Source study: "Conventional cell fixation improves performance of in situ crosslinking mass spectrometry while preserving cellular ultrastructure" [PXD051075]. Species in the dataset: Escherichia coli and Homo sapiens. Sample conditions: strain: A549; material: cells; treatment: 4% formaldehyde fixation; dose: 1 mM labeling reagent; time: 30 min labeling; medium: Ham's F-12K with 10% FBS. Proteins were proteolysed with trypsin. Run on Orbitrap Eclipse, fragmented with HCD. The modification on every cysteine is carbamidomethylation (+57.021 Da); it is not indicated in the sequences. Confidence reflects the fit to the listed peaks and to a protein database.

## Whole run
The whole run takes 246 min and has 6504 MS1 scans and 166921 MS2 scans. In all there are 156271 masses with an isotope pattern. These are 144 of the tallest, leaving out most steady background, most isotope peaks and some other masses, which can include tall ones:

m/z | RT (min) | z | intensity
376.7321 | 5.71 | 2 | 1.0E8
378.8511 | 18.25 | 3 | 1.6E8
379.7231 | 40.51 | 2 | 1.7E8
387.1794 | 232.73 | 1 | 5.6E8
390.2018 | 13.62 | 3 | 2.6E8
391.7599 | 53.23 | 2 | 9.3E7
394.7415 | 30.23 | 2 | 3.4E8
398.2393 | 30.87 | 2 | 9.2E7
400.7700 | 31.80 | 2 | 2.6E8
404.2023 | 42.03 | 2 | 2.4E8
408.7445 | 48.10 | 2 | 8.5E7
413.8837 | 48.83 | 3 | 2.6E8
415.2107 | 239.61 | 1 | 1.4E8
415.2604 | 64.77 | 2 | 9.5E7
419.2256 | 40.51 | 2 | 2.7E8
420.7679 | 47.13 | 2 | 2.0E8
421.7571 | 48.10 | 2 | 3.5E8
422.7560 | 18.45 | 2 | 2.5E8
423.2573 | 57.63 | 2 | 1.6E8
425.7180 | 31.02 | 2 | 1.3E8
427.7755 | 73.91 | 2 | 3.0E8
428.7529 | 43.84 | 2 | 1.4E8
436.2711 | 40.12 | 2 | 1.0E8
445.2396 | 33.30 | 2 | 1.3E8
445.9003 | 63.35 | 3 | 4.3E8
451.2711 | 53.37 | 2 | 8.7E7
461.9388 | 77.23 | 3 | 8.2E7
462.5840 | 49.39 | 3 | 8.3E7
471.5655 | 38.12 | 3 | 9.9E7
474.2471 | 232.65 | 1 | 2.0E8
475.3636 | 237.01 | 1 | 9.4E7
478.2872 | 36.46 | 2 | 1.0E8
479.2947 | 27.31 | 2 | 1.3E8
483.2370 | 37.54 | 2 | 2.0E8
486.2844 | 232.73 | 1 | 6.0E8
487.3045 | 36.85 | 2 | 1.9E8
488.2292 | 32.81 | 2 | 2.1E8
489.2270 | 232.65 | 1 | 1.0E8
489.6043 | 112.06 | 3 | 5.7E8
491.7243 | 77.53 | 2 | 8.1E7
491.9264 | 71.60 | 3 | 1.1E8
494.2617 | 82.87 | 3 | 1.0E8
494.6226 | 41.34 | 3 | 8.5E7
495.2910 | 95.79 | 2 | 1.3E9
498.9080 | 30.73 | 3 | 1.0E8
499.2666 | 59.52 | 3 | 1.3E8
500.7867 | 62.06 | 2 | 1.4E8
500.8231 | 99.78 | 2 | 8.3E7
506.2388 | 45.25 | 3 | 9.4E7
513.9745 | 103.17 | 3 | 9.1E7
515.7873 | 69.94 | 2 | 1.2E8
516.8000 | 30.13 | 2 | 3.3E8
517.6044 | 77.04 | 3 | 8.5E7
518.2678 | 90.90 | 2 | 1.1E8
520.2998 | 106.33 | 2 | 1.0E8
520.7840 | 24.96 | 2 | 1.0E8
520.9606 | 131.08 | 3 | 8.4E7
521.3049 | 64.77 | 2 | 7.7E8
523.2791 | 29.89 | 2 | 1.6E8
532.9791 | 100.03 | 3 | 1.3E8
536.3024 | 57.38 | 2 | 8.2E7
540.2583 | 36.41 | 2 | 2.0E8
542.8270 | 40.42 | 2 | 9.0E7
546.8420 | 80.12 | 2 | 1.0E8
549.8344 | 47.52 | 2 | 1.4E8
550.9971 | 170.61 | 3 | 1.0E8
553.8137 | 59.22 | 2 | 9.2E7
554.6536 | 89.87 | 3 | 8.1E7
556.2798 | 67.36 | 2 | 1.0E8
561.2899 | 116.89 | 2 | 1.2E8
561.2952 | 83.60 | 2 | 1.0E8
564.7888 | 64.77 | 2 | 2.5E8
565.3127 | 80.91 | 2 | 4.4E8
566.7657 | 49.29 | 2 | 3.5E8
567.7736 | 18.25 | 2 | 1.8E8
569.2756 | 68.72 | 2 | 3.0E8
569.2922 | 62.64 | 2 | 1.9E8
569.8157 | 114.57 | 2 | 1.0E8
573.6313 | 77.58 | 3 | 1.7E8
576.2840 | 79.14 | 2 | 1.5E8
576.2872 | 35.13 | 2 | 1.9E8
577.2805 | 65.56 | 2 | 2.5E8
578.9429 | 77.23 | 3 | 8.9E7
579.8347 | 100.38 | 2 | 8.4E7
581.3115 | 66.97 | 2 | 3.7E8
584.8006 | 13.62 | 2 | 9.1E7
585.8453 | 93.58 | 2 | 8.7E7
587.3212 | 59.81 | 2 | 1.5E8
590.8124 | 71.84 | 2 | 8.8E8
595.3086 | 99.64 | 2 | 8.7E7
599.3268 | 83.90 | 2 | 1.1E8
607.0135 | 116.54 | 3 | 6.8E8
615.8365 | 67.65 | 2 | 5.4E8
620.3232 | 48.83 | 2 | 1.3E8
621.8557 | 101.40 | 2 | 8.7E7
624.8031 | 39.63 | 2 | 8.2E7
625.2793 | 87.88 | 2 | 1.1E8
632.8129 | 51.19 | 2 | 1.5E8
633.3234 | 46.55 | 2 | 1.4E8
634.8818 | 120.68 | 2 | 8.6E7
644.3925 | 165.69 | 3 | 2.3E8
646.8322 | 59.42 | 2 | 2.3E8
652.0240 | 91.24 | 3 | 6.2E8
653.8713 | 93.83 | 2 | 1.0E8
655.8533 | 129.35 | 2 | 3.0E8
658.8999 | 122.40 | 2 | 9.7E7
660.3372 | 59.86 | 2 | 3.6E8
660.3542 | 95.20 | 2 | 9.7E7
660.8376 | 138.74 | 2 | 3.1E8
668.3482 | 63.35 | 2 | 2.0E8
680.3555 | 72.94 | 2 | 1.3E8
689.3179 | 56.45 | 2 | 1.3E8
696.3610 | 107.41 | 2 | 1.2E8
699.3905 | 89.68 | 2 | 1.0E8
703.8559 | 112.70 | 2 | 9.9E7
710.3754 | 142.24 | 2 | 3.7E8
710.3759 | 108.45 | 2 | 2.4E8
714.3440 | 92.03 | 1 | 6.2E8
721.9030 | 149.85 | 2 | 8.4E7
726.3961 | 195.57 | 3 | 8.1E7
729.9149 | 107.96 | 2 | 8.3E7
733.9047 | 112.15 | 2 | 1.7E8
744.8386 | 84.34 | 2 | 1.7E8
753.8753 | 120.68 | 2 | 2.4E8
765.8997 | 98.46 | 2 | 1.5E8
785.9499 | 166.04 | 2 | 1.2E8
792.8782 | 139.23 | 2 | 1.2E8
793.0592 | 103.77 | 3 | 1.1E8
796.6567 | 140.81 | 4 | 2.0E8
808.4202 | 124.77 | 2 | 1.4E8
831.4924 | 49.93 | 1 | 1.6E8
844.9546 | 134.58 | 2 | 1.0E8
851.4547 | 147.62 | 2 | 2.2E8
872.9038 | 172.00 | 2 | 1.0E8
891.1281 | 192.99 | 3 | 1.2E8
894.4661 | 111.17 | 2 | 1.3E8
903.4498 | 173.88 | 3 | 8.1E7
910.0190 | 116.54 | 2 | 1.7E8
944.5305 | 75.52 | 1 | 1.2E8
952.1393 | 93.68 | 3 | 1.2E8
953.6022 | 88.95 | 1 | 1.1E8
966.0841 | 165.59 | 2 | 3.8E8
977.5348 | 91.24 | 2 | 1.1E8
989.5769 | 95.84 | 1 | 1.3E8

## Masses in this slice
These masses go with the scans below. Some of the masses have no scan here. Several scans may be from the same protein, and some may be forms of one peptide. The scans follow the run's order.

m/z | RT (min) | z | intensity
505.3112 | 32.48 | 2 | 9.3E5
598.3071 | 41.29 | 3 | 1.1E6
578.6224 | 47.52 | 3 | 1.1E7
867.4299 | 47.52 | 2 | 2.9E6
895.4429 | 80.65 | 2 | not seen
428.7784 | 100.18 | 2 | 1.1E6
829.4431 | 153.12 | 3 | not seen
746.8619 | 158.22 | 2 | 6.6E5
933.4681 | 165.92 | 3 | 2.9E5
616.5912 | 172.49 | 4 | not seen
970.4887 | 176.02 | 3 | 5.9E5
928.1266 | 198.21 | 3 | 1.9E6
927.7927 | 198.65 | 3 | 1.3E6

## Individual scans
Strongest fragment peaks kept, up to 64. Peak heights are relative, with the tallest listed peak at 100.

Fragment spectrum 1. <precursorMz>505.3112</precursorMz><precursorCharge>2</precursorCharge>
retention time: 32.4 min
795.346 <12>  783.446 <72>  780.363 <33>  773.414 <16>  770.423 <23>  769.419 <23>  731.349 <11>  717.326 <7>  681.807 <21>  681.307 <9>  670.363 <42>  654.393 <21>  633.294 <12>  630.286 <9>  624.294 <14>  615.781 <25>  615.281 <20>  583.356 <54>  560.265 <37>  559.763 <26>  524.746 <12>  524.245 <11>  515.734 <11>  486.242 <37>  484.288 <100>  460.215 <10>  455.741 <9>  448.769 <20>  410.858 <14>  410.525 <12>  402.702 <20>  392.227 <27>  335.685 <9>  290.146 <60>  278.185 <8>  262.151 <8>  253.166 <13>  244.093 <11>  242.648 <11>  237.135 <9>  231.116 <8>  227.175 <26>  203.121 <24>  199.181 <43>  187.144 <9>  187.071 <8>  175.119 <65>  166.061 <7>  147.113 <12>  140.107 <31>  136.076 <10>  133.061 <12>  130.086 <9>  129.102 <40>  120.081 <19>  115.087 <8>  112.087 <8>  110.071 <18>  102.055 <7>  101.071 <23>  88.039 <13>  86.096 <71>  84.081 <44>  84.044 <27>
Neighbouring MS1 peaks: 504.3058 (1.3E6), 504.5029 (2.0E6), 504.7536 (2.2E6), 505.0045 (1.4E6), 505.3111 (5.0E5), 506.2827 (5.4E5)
Candidates, best first:
1. LLLK(prop)SHSR (90%)
Protein: Rho guanine nucleotide exchange factor 1 (ARHGEF1, Q92888)
Ions assigned:
175.119,y1
262.151,y2
486.242,y4
670.363,y5
335.685,y5 2+
783.446,y6
392.227,y6 2+
448.769,y7 2+
227.175,b2
199.181,a2
86.096,imm. L/I
110.071,imm. H
112.087,imm. R-NH3

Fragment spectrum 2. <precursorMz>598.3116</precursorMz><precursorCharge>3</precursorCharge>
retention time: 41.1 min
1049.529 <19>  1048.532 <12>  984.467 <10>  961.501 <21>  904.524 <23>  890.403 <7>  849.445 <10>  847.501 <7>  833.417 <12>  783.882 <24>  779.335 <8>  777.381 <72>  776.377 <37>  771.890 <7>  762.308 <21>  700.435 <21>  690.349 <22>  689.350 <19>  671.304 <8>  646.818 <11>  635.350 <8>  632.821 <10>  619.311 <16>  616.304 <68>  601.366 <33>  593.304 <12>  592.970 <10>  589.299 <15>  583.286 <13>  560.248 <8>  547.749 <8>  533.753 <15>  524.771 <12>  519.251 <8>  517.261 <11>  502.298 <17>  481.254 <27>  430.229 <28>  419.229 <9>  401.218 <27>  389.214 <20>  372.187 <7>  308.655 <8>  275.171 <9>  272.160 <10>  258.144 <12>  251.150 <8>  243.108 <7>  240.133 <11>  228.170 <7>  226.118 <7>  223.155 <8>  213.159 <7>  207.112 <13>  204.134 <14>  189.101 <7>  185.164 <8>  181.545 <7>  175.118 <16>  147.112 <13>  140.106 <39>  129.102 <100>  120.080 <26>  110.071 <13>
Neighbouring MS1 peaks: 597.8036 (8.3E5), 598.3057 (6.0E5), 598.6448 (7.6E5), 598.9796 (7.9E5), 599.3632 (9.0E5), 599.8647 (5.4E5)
Candidates, best first:
1. HLK(prop)AEVDAEKPGATDR (40%)
Protein: Rho guanine nucleotide exchange factor 1 (ARHGEF1, Q92888), if the peptide is right
Ions assigned:
175.118,y1
519.251,y5
616.304,y6
308.655,y6 2+
771.890,y14 2+
251.150,b2
635.350,b5
849.445,b7
1049.529,b9
223.155,a2
110.071,imm. H

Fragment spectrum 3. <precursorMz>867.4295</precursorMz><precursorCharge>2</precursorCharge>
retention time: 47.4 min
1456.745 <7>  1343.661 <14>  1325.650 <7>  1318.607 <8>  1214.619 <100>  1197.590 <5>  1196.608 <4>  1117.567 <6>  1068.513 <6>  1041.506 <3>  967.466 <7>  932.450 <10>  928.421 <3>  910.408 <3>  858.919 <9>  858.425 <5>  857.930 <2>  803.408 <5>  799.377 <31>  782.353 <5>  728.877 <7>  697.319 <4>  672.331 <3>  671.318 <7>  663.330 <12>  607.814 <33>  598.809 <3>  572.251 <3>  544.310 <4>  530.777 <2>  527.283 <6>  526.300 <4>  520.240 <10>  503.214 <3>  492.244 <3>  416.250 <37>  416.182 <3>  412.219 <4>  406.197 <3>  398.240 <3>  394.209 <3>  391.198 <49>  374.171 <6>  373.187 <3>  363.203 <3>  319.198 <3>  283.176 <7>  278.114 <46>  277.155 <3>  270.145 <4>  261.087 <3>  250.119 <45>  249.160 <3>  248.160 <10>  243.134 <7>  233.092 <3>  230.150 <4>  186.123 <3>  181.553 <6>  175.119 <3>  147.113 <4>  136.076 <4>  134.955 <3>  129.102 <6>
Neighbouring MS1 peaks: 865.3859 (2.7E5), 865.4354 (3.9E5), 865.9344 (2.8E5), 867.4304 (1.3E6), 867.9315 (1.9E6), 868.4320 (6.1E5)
Candidates, best first:
1. NYLEPGKECVQPATK (99%)
Protein: Sarcoplasmic/endoplasmic reticulum calcium ATPase 2 (ATP2A2, P16615)
Ions assigned:
147.113,y1
248.160,y2
319.198,y3
416.250,y4
544.310,y5
803.408,y7
932.450,y8
530.777,y9 2+
1117.567,y10
1214.619,y11
607.814,y11 2+
1343.661,y12
672.331,y12 2+
1456.745,y13
728.877,y13 2+
278.114,b2
391.198,b3
520.240,b4
1318.607,b11
129.102,y1-H2O
230.150,y2-H2O
398.240,y4-H2O
526.300,y5-H2O
527.283,y5-NH3
1196.608,y11-H2O
1197.590,y11-NH3
598.809,y11-H2O 2+
1325.650,y12-H2O
663.330,y12-H2O 2+
261.087,b2-NH3
373.187,b3-H2O
374.171,b3-NH3
503.214,b4-NH3
250.119,a2
363.203,a3
492.244,a4
858.425,prec-H2O 2+
858.919,prec-NH3 2+
186.123,int GK
243.134,int LE
249.160,int YL-CO
270.145,int PAT
277.155,int YL
283.176,int PGK
406.197,int YLE
412.219,int EPGK
572.251,int PGKEC
671.318,int PGKECV
136.076,imm. Y

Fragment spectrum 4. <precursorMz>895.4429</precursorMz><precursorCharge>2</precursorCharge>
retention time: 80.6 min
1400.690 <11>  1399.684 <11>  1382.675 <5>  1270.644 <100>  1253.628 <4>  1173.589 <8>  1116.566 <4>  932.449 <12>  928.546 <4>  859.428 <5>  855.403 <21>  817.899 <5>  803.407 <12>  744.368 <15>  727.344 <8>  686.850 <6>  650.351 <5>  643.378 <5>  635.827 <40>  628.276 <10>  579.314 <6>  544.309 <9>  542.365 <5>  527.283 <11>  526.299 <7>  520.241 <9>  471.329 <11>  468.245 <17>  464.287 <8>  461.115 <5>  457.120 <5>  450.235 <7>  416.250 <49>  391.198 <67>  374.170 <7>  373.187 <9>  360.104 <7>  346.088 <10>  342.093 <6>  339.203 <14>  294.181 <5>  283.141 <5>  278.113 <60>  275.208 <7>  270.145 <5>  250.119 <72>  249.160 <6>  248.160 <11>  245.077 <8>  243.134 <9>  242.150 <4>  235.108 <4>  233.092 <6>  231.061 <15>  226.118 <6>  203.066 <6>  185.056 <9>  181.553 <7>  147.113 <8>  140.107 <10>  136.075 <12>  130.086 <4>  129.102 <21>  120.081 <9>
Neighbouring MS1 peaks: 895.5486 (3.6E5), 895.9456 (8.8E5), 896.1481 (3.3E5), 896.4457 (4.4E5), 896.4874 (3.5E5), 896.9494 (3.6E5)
Compared with scan 3, the neutral mass is about 56.03 Da heavier. Shared peaks include scan 3's b3, b4, y1, y2, y4, y5, y7 and y8. Moved by the same mass, divided by the ion's charge: that scan's y10 to 1173.589, y11 to 1270.644, y11 2+ to 635.827, y12 to 1399.684.
Candidates, best first:
1. NYLEPGK(prop)ECVQPATK (90%)
Protein: Sarcoplasmic/endoplasmic reticulum calcium ATPase 2 (ATP2A2, P16615)
Ions assigned:
147.113,y1
248.160,y2
416.250,y4
544.309,y5
643.378,y6
803.407,y7
932.449,y8
1116.566,y9
1173.589,y10
1270.644,y11
635.827,y11 2+
1399.684,y12
278.113,b2
391.198,b3
520.241,b4
129.102,y1-H2O
130.086,y1-NH3
526.299,y5-H2O
527.283,y5-NH3
1253.628,y11-NH3
373.187,b3-H2O
374.170,b3-NH3
727.344,b12-H2O 2+
250.119,a2
226.118,int QP
242.150,int GK(prop)
243.134,int LE
270.145,int PAT
339.203,int PGK(prop)
468.245,int EPGK(prop)
628.276,int PGK(prop)EC
136.075,imm. Y
1400.690,y12 13C

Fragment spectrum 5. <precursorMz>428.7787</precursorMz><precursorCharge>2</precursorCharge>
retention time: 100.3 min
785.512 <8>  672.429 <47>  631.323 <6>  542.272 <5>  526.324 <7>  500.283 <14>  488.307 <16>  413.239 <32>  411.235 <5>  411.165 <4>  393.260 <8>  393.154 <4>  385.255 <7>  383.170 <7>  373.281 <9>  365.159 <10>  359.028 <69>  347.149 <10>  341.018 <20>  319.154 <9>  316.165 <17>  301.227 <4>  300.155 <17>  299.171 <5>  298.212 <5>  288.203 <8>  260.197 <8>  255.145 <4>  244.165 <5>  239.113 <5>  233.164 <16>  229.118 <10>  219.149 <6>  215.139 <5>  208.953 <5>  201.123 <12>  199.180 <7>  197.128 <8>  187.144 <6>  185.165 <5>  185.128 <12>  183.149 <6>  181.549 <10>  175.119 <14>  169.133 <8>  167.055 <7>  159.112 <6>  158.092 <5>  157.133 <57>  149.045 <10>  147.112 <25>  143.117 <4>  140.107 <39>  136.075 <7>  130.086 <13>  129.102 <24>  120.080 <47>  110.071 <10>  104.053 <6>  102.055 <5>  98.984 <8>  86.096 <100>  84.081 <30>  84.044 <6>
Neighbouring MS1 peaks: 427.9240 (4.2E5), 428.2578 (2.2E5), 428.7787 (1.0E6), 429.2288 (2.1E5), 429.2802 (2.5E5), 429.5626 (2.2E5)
Candidates, best first:
1. ALK(prop)DLLK (75%)
2. IAADILIK (15%)
More than one sequence is compatible with the scan.
Protein: Prostaglandin reductase 1 (PTGR1, Q14914) (or a close relative), if the peptide is right
Ions assigned for the first candidate:
147.112,y1
260.197,y2
373.281,y3
488.307,y4
672.429,y5
785.512,y6
393.260,y6 2+
185.128,b2
129.102,y1-H2O
130.086,y1-NH3
157.133,a2
413.239,int LK(prop)D
526.324,int LK(prop)DL
84.081,imm. K-NH3
86.096,imm. L/I

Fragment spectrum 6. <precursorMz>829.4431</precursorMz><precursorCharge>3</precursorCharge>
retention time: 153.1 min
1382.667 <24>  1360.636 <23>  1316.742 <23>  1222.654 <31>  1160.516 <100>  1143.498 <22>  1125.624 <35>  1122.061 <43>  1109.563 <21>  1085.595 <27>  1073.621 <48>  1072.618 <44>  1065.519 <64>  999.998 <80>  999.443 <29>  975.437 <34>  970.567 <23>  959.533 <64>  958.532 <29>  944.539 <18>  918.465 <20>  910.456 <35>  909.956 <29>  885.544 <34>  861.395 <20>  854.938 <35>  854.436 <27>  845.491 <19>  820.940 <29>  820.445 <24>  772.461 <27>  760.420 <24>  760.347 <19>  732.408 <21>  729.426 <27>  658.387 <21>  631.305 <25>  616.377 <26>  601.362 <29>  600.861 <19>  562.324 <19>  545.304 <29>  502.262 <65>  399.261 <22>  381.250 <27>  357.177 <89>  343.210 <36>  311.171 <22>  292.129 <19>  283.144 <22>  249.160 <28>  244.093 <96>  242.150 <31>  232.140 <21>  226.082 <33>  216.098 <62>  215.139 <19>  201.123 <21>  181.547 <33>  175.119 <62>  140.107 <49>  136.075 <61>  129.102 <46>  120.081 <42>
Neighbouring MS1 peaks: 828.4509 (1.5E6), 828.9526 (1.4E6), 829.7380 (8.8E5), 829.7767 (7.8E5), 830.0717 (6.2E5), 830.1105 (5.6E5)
Candidates, best first:
1. LTK(prop)YPLLLQSIGQNTEEPTER (90%)
Protein: Rho guanine nucleotide exchange factor 1 (ARHGEF1, Q92888)
Ions assigned:
175.119,y1
502.262,y4
631.305,y5
760.347,y6
861.395,y7
975.437,y8
1160.516,y10
1360.636,y12
215.139,b2
399.261,b3
562.324,b4
772.461,b6
885.544,b7
1143.498,y10-NH3
381.250,b3-H2O
136.075,imm. Y

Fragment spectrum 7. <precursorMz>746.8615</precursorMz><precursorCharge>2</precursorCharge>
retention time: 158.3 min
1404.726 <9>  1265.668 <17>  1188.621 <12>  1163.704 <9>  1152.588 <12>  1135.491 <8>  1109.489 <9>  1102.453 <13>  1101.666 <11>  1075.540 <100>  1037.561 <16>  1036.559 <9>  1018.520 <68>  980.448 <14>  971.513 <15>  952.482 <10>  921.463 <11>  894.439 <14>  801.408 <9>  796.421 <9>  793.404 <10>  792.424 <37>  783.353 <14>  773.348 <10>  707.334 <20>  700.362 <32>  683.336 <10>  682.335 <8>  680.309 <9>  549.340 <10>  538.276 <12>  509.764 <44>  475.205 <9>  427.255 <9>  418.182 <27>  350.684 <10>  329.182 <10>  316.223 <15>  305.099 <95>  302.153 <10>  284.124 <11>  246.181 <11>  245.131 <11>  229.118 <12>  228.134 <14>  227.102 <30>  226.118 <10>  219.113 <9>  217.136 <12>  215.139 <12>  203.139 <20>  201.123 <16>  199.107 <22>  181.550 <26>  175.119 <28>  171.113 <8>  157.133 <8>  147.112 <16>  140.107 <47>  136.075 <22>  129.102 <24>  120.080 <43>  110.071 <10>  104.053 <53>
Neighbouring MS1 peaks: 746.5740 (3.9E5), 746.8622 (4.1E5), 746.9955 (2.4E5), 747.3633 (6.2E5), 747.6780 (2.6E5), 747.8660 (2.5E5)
Candidates, best first:
1. (ac)-MMLGPEGGEGFVVK (99%)
Protein: Heterogeneous nuclear ribonucleoprotein F (HNRNPF, P52597)
Ions assigned:
147.112,y1
246.181,y2
549.340,y5
792.424,y8
921.463,y9
1018.520,y10
509.764,y10 2+
1075.540,y11
538.276,y11 2+
1188.621,y12
305.099,b2
418.182,b3
475.205,b4
129.102,y1-H2O
171.113,int LG
199.107,int PE-CO
217.136,int ML-CO
227.102,int PE
245.131,int ML
284.124,int GPE
302.153,int MLG
104.053,imm. M
120.080,imm. F

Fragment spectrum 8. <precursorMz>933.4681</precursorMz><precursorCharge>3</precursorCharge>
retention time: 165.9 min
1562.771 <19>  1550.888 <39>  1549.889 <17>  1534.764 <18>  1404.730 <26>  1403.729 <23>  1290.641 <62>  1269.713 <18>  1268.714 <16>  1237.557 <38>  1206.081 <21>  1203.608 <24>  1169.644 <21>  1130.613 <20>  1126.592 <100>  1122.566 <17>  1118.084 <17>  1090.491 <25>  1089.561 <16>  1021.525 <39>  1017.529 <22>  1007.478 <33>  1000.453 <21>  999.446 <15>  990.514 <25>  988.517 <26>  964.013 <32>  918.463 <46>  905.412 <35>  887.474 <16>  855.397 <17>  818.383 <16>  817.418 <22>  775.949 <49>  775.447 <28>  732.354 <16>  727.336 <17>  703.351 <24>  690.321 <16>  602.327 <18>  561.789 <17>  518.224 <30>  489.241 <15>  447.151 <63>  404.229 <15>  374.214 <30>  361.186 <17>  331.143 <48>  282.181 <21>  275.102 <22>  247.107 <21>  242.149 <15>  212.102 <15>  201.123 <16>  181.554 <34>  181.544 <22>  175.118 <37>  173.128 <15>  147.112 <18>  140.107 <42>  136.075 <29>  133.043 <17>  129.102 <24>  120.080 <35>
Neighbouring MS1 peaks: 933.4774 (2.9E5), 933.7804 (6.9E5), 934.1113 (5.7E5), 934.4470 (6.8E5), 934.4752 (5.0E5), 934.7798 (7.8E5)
Candidates, best first:
1. ETAVPGPLGIEDISPNLSPDDK(prop)SFSR with an M+1 precursor (35%)
Protein: TP53-binding protein 1 (TP53BP1, Q12888), if the peptide is right
Ions assigned:
175.118,y1
1007.478,y8
120.080,imm. F

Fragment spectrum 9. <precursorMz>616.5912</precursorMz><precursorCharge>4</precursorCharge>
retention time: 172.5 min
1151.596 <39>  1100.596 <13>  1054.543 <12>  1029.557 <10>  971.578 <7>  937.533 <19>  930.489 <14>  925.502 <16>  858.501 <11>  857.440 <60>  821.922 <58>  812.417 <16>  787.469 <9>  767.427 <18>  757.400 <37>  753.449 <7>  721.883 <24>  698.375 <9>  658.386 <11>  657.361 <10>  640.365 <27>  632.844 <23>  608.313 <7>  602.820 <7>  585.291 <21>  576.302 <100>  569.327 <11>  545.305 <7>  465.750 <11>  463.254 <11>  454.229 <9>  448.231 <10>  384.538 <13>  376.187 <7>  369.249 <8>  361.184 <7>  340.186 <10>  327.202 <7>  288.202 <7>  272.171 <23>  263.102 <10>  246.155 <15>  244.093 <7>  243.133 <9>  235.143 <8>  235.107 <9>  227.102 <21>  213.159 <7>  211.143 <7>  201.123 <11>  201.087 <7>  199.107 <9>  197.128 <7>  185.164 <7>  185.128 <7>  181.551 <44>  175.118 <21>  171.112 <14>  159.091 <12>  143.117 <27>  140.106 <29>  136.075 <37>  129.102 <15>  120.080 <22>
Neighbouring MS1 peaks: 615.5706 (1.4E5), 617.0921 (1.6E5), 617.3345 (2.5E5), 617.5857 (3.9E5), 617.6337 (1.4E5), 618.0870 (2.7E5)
Candidates, best first:
1. GLPLKDALEYVIPELNIHCLR (99%)
Protein: Signal-induced proliferation-associated 1-like protein 3 (SIPA1L3, O60292)
Ions assigned:
175.118,y1
288.202,y2
448.231,y3
585.291,y4
698.375,y5
812.417,y6
925.502,y7
463.254,y7 2+
1054.543,y8
1151.596,y9
576.302,y9 2+
384.538,y9 3+
632.844,y10 2+
171.112,b2
937.533,b9
1100.596,b10
143.117,a2
340.186,int IPE
454.229,int PELN
136.075,imm. Y

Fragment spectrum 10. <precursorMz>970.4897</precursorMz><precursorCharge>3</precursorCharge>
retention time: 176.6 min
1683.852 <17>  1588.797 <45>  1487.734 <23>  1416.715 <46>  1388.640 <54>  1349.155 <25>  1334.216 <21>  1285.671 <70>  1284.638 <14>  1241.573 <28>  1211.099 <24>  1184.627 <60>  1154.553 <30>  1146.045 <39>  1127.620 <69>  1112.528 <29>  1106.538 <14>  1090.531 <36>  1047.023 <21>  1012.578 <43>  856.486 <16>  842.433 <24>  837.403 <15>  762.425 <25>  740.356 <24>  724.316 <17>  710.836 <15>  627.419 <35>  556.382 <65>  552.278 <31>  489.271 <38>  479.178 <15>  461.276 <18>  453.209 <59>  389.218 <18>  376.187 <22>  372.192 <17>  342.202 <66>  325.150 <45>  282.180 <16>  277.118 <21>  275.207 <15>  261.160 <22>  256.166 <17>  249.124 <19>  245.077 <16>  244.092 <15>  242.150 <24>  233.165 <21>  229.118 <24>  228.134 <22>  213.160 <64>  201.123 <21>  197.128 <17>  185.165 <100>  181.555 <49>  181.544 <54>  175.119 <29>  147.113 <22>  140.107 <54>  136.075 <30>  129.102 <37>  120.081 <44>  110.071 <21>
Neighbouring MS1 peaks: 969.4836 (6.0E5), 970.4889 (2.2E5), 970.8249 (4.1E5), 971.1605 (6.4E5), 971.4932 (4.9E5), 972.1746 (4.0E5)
Candidates, best first:
1. IVEFLQSFDEITAMTGDGVNDAPALKK (99%)
Protein: Sarcoplasmic/endoplasmic reticulum calcium ATPase 2 (ATP2A2, P16615)
Ions assigned:
147.113,y1
275.207,y2
556.382,y5
627.419,y6
856.486,y8
1012.578,y10
1184.627,y12
1285.671,y13
1416.715,y14
1588.797,y16
1047.023,y20 2+
1090.531,y21 2+
1154.553,y22 2+
1211.099,y23 2+
1284.638,y24 2+
1349.155,y25 2+
213.160,b2
342.202,b3
489.271,b4
129.102,y1-H2O
842.433,y17-H2O 2+
1146.045,y22-NH3 2+
185.165,a2
461.276,a4
201.123,int VE-CO
229.118,int VE
233.165,int FL-CO
242.150,int LQ
245.077,int DE
249.124,int EF-CO
261.160,int FL
277.118,int EF
282.180,int PAL
376.187,int VEF
389.218,int FLQ
479.178,int SFDE
120.081,imm. F

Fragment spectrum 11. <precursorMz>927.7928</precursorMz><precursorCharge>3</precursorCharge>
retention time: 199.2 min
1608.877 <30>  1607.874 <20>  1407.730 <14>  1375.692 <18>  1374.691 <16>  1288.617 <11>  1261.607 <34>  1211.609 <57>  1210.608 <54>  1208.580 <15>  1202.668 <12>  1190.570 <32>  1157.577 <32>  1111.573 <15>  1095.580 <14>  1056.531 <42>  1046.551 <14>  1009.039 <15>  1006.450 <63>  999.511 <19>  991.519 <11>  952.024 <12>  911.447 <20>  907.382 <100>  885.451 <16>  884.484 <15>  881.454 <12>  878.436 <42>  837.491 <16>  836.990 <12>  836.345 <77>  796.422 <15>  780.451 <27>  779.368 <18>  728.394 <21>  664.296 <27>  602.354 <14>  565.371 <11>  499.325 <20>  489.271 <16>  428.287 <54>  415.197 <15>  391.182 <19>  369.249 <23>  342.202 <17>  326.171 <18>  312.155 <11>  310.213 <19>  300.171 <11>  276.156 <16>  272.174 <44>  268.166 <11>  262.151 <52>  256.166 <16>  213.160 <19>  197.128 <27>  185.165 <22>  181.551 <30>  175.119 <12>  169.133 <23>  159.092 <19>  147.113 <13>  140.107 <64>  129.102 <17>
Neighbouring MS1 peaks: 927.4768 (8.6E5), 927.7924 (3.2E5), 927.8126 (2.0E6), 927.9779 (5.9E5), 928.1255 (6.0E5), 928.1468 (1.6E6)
Compared with scan 10, the neutral mass is about 128.09 Da lighter. The peaks in common include that scan's b2, b3, b4 and y1. Moved by the same mass: scan 10's y5 to 428.287 (y4 here), y6 to 499.325 (y5 here), y8 to 728.394 (y7 here), y10 to 884.484 (y9 here), y12 to 1056.531 (y11 here).
Candidates, best first:
1. IVEFLQSFDEITAMTGDGVNDAPALK (99%)
Protein: Sarcoplasmic/endoplasmic reticulum calcium ATPase 2 (ATP2A2, P16615)
Ions assigned:
147.113,y1
428.287,y4
499.325,y5
728.394,y7
884.484,y9
999.511,y10
1056.531,y11
1157.577,y12
1288.617,y13
213.160,b2
342.202,b3
489.271,b4
602.354,b5
1208.580,b10
129.102,y1-H2O
1190.570,b10-H2O
185.165,a2

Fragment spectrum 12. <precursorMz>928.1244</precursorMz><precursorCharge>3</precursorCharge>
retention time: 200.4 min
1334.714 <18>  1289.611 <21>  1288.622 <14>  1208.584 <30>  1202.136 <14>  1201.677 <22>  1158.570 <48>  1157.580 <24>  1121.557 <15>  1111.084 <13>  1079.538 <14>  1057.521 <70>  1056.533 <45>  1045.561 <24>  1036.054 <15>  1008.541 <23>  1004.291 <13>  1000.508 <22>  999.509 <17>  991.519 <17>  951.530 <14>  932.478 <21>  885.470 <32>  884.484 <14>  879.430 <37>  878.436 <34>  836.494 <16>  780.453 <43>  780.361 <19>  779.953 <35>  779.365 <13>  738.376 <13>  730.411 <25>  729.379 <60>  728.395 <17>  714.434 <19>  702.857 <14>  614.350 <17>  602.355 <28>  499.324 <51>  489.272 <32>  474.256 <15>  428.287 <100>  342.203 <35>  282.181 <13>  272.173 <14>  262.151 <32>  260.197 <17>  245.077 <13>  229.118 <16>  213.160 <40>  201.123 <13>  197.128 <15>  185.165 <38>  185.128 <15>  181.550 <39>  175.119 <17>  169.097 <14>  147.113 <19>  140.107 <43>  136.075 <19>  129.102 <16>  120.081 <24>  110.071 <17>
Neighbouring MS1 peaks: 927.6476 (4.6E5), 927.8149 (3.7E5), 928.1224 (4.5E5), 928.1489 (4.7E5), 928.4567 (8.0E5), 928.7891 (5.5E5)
Candidates, best first:
1. IVEFLQSFDEITAMTGDGVNDAPALK with an M+1 precursor (70%)
2. IVEFLQSFDEITAMTGDGVN(deam)DAPALK (15%)
The extra dalton could be deamidation or an isotope peak.
Protein: Sarcoplasmic/endoplasmic reticulum calcium ATPase 2 (ATP2A2, P16615)
Ions assigned for the first candidate:
147.113,y1
260.197,y2
428.287,y4
499.324,y5
614.350,y6
728.395,y7
884.484,y9
999.509,y10
1056.533,y11
1157.580,y12
1288.622,y13
213.160,b2
342.203,b3
489.272,b4
602.355,b5
730.411,b6
1079.538,b9
1208.584,b10
129.102,y1-H2O
185.165,a2
282.181,int PAL
120.081,imm. F
1000.508,y10 13C

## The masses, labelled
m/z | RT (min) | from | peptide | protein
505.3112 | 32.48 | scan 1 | LLLK(prop)SHSR | ARHGEF1
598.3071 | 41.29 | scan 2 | HLK(prop)AEVDAEKPGATDR (only a guess) | ARHGEF1, if the peptide is right
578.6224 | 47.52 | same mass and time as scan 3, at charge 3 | NYLEPGKECVQPATK | ATP2A2
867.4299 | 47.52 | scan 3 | NYLEPGKECVQPATK | ATP2A2
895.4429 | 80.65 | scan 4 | NYLEPGK(prop)ECVQPATK | ATP2A2
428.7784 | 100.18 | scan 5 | ALK(prop)DLLK (uncertain) | PTGR1 (or a close relative), if the peptide is right
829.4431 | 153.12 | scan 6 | LTK(prop)YPLLLQSIGQNTEEPTER | ARHGEF1
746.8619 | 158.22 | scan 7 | (ac)-MMLGPEGGEGFVVK | HNRNPF
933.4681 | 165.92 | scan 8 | ETAVPGPLGIEDISPNLSPDDK(prop)SFSR with an M+1 precursor (only a guess) | TP53BP1, if the peptide is right
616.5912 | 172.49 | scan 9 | GLPLKDALEYVIPELNIHCLR | SIPA1L3
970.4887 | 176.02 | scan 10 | IVEFLQSFDEITAMTGDGVNDAPALKK | ATP2A2
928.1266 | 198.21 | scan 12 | IVEFLQSFDEITAMTGDGVNDAPALK with an M+1 precursor (uncertain) | ATP2A2
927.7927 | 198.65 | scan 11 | IVEFLQSFDEITAMTGDGVNDAPALK | ATP2A2

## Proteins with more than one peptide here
- Scans 1 and 6: 2 peptides of Rho guanine nucleotide exchange factor 1 (ARHGEF1, Q92888). These scans cover residues 565-585 and 685-692 of its 912 residues. Scan 2 may belong here too.
- Scans 3, 4, 10, 11 and 12: 3 peptides of Sarcoplasmic/endoplasmic reticulum calcium ATPase 2 (ATP2A2, P16615). These scans cover residues 686-712 and 989-1003 of its 1042 residues.